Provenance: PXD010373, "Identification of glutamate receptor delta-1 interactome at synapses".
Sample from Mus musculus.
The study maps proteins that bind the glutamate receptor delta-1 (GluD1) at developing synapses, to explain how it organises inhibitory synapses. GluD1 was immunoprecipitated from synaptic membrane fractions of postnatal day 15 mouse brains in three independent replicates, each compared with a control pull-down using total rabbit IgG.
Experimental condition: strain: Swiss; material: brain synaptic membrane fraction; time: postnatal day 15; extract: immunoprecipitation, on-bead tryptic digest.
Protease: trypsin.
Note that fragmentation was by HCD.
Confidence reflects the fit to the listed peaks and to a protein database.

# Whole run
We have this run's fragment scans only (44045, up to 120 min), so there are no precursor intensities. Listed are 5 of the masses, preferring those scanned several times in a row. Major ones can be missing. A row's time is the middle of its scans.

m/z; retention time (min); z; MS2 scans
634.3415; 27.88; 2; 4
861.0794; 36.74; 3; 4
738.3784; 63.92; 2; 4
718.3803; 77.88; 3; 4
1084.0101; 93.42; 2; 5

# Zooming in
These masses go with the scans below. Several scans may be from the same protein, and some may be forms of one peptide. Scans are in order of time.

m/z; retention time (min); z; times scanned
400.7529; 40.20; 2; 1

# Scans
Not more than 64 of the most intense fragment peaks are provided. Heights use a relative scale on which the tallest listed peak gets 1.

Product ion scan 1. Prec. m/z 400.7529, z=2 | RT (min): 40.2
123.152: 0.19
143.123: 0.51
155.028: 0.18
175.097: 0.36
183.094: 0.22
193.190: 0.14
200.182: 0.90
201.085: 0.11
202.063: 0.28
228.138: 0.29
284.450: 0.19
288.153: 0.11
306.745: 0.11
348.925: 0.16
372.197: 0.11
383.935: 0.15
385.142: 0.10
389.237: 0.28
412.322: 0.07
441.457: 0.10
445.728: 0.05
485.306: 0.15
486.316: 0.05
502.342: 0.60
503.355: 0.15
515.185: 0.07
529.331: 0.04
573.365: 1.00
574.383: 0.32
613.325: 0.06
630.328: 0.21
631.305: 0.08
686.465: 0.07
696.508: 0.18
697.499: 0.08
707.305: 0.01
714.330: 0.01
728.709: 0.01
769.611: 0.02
Best match: NLAITLR
How sure: 0.90
Source protein: Formin-like protein 2 (Fmnl2, A2APV2) (or a close relative)
Annotation: 228.138 (b(2)), 502.342 (y(4)), 686.465 (y(6))

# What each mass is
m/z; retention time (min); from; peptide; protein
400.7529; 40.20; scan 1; NLAITLR; Fmnl2 (or a close relative)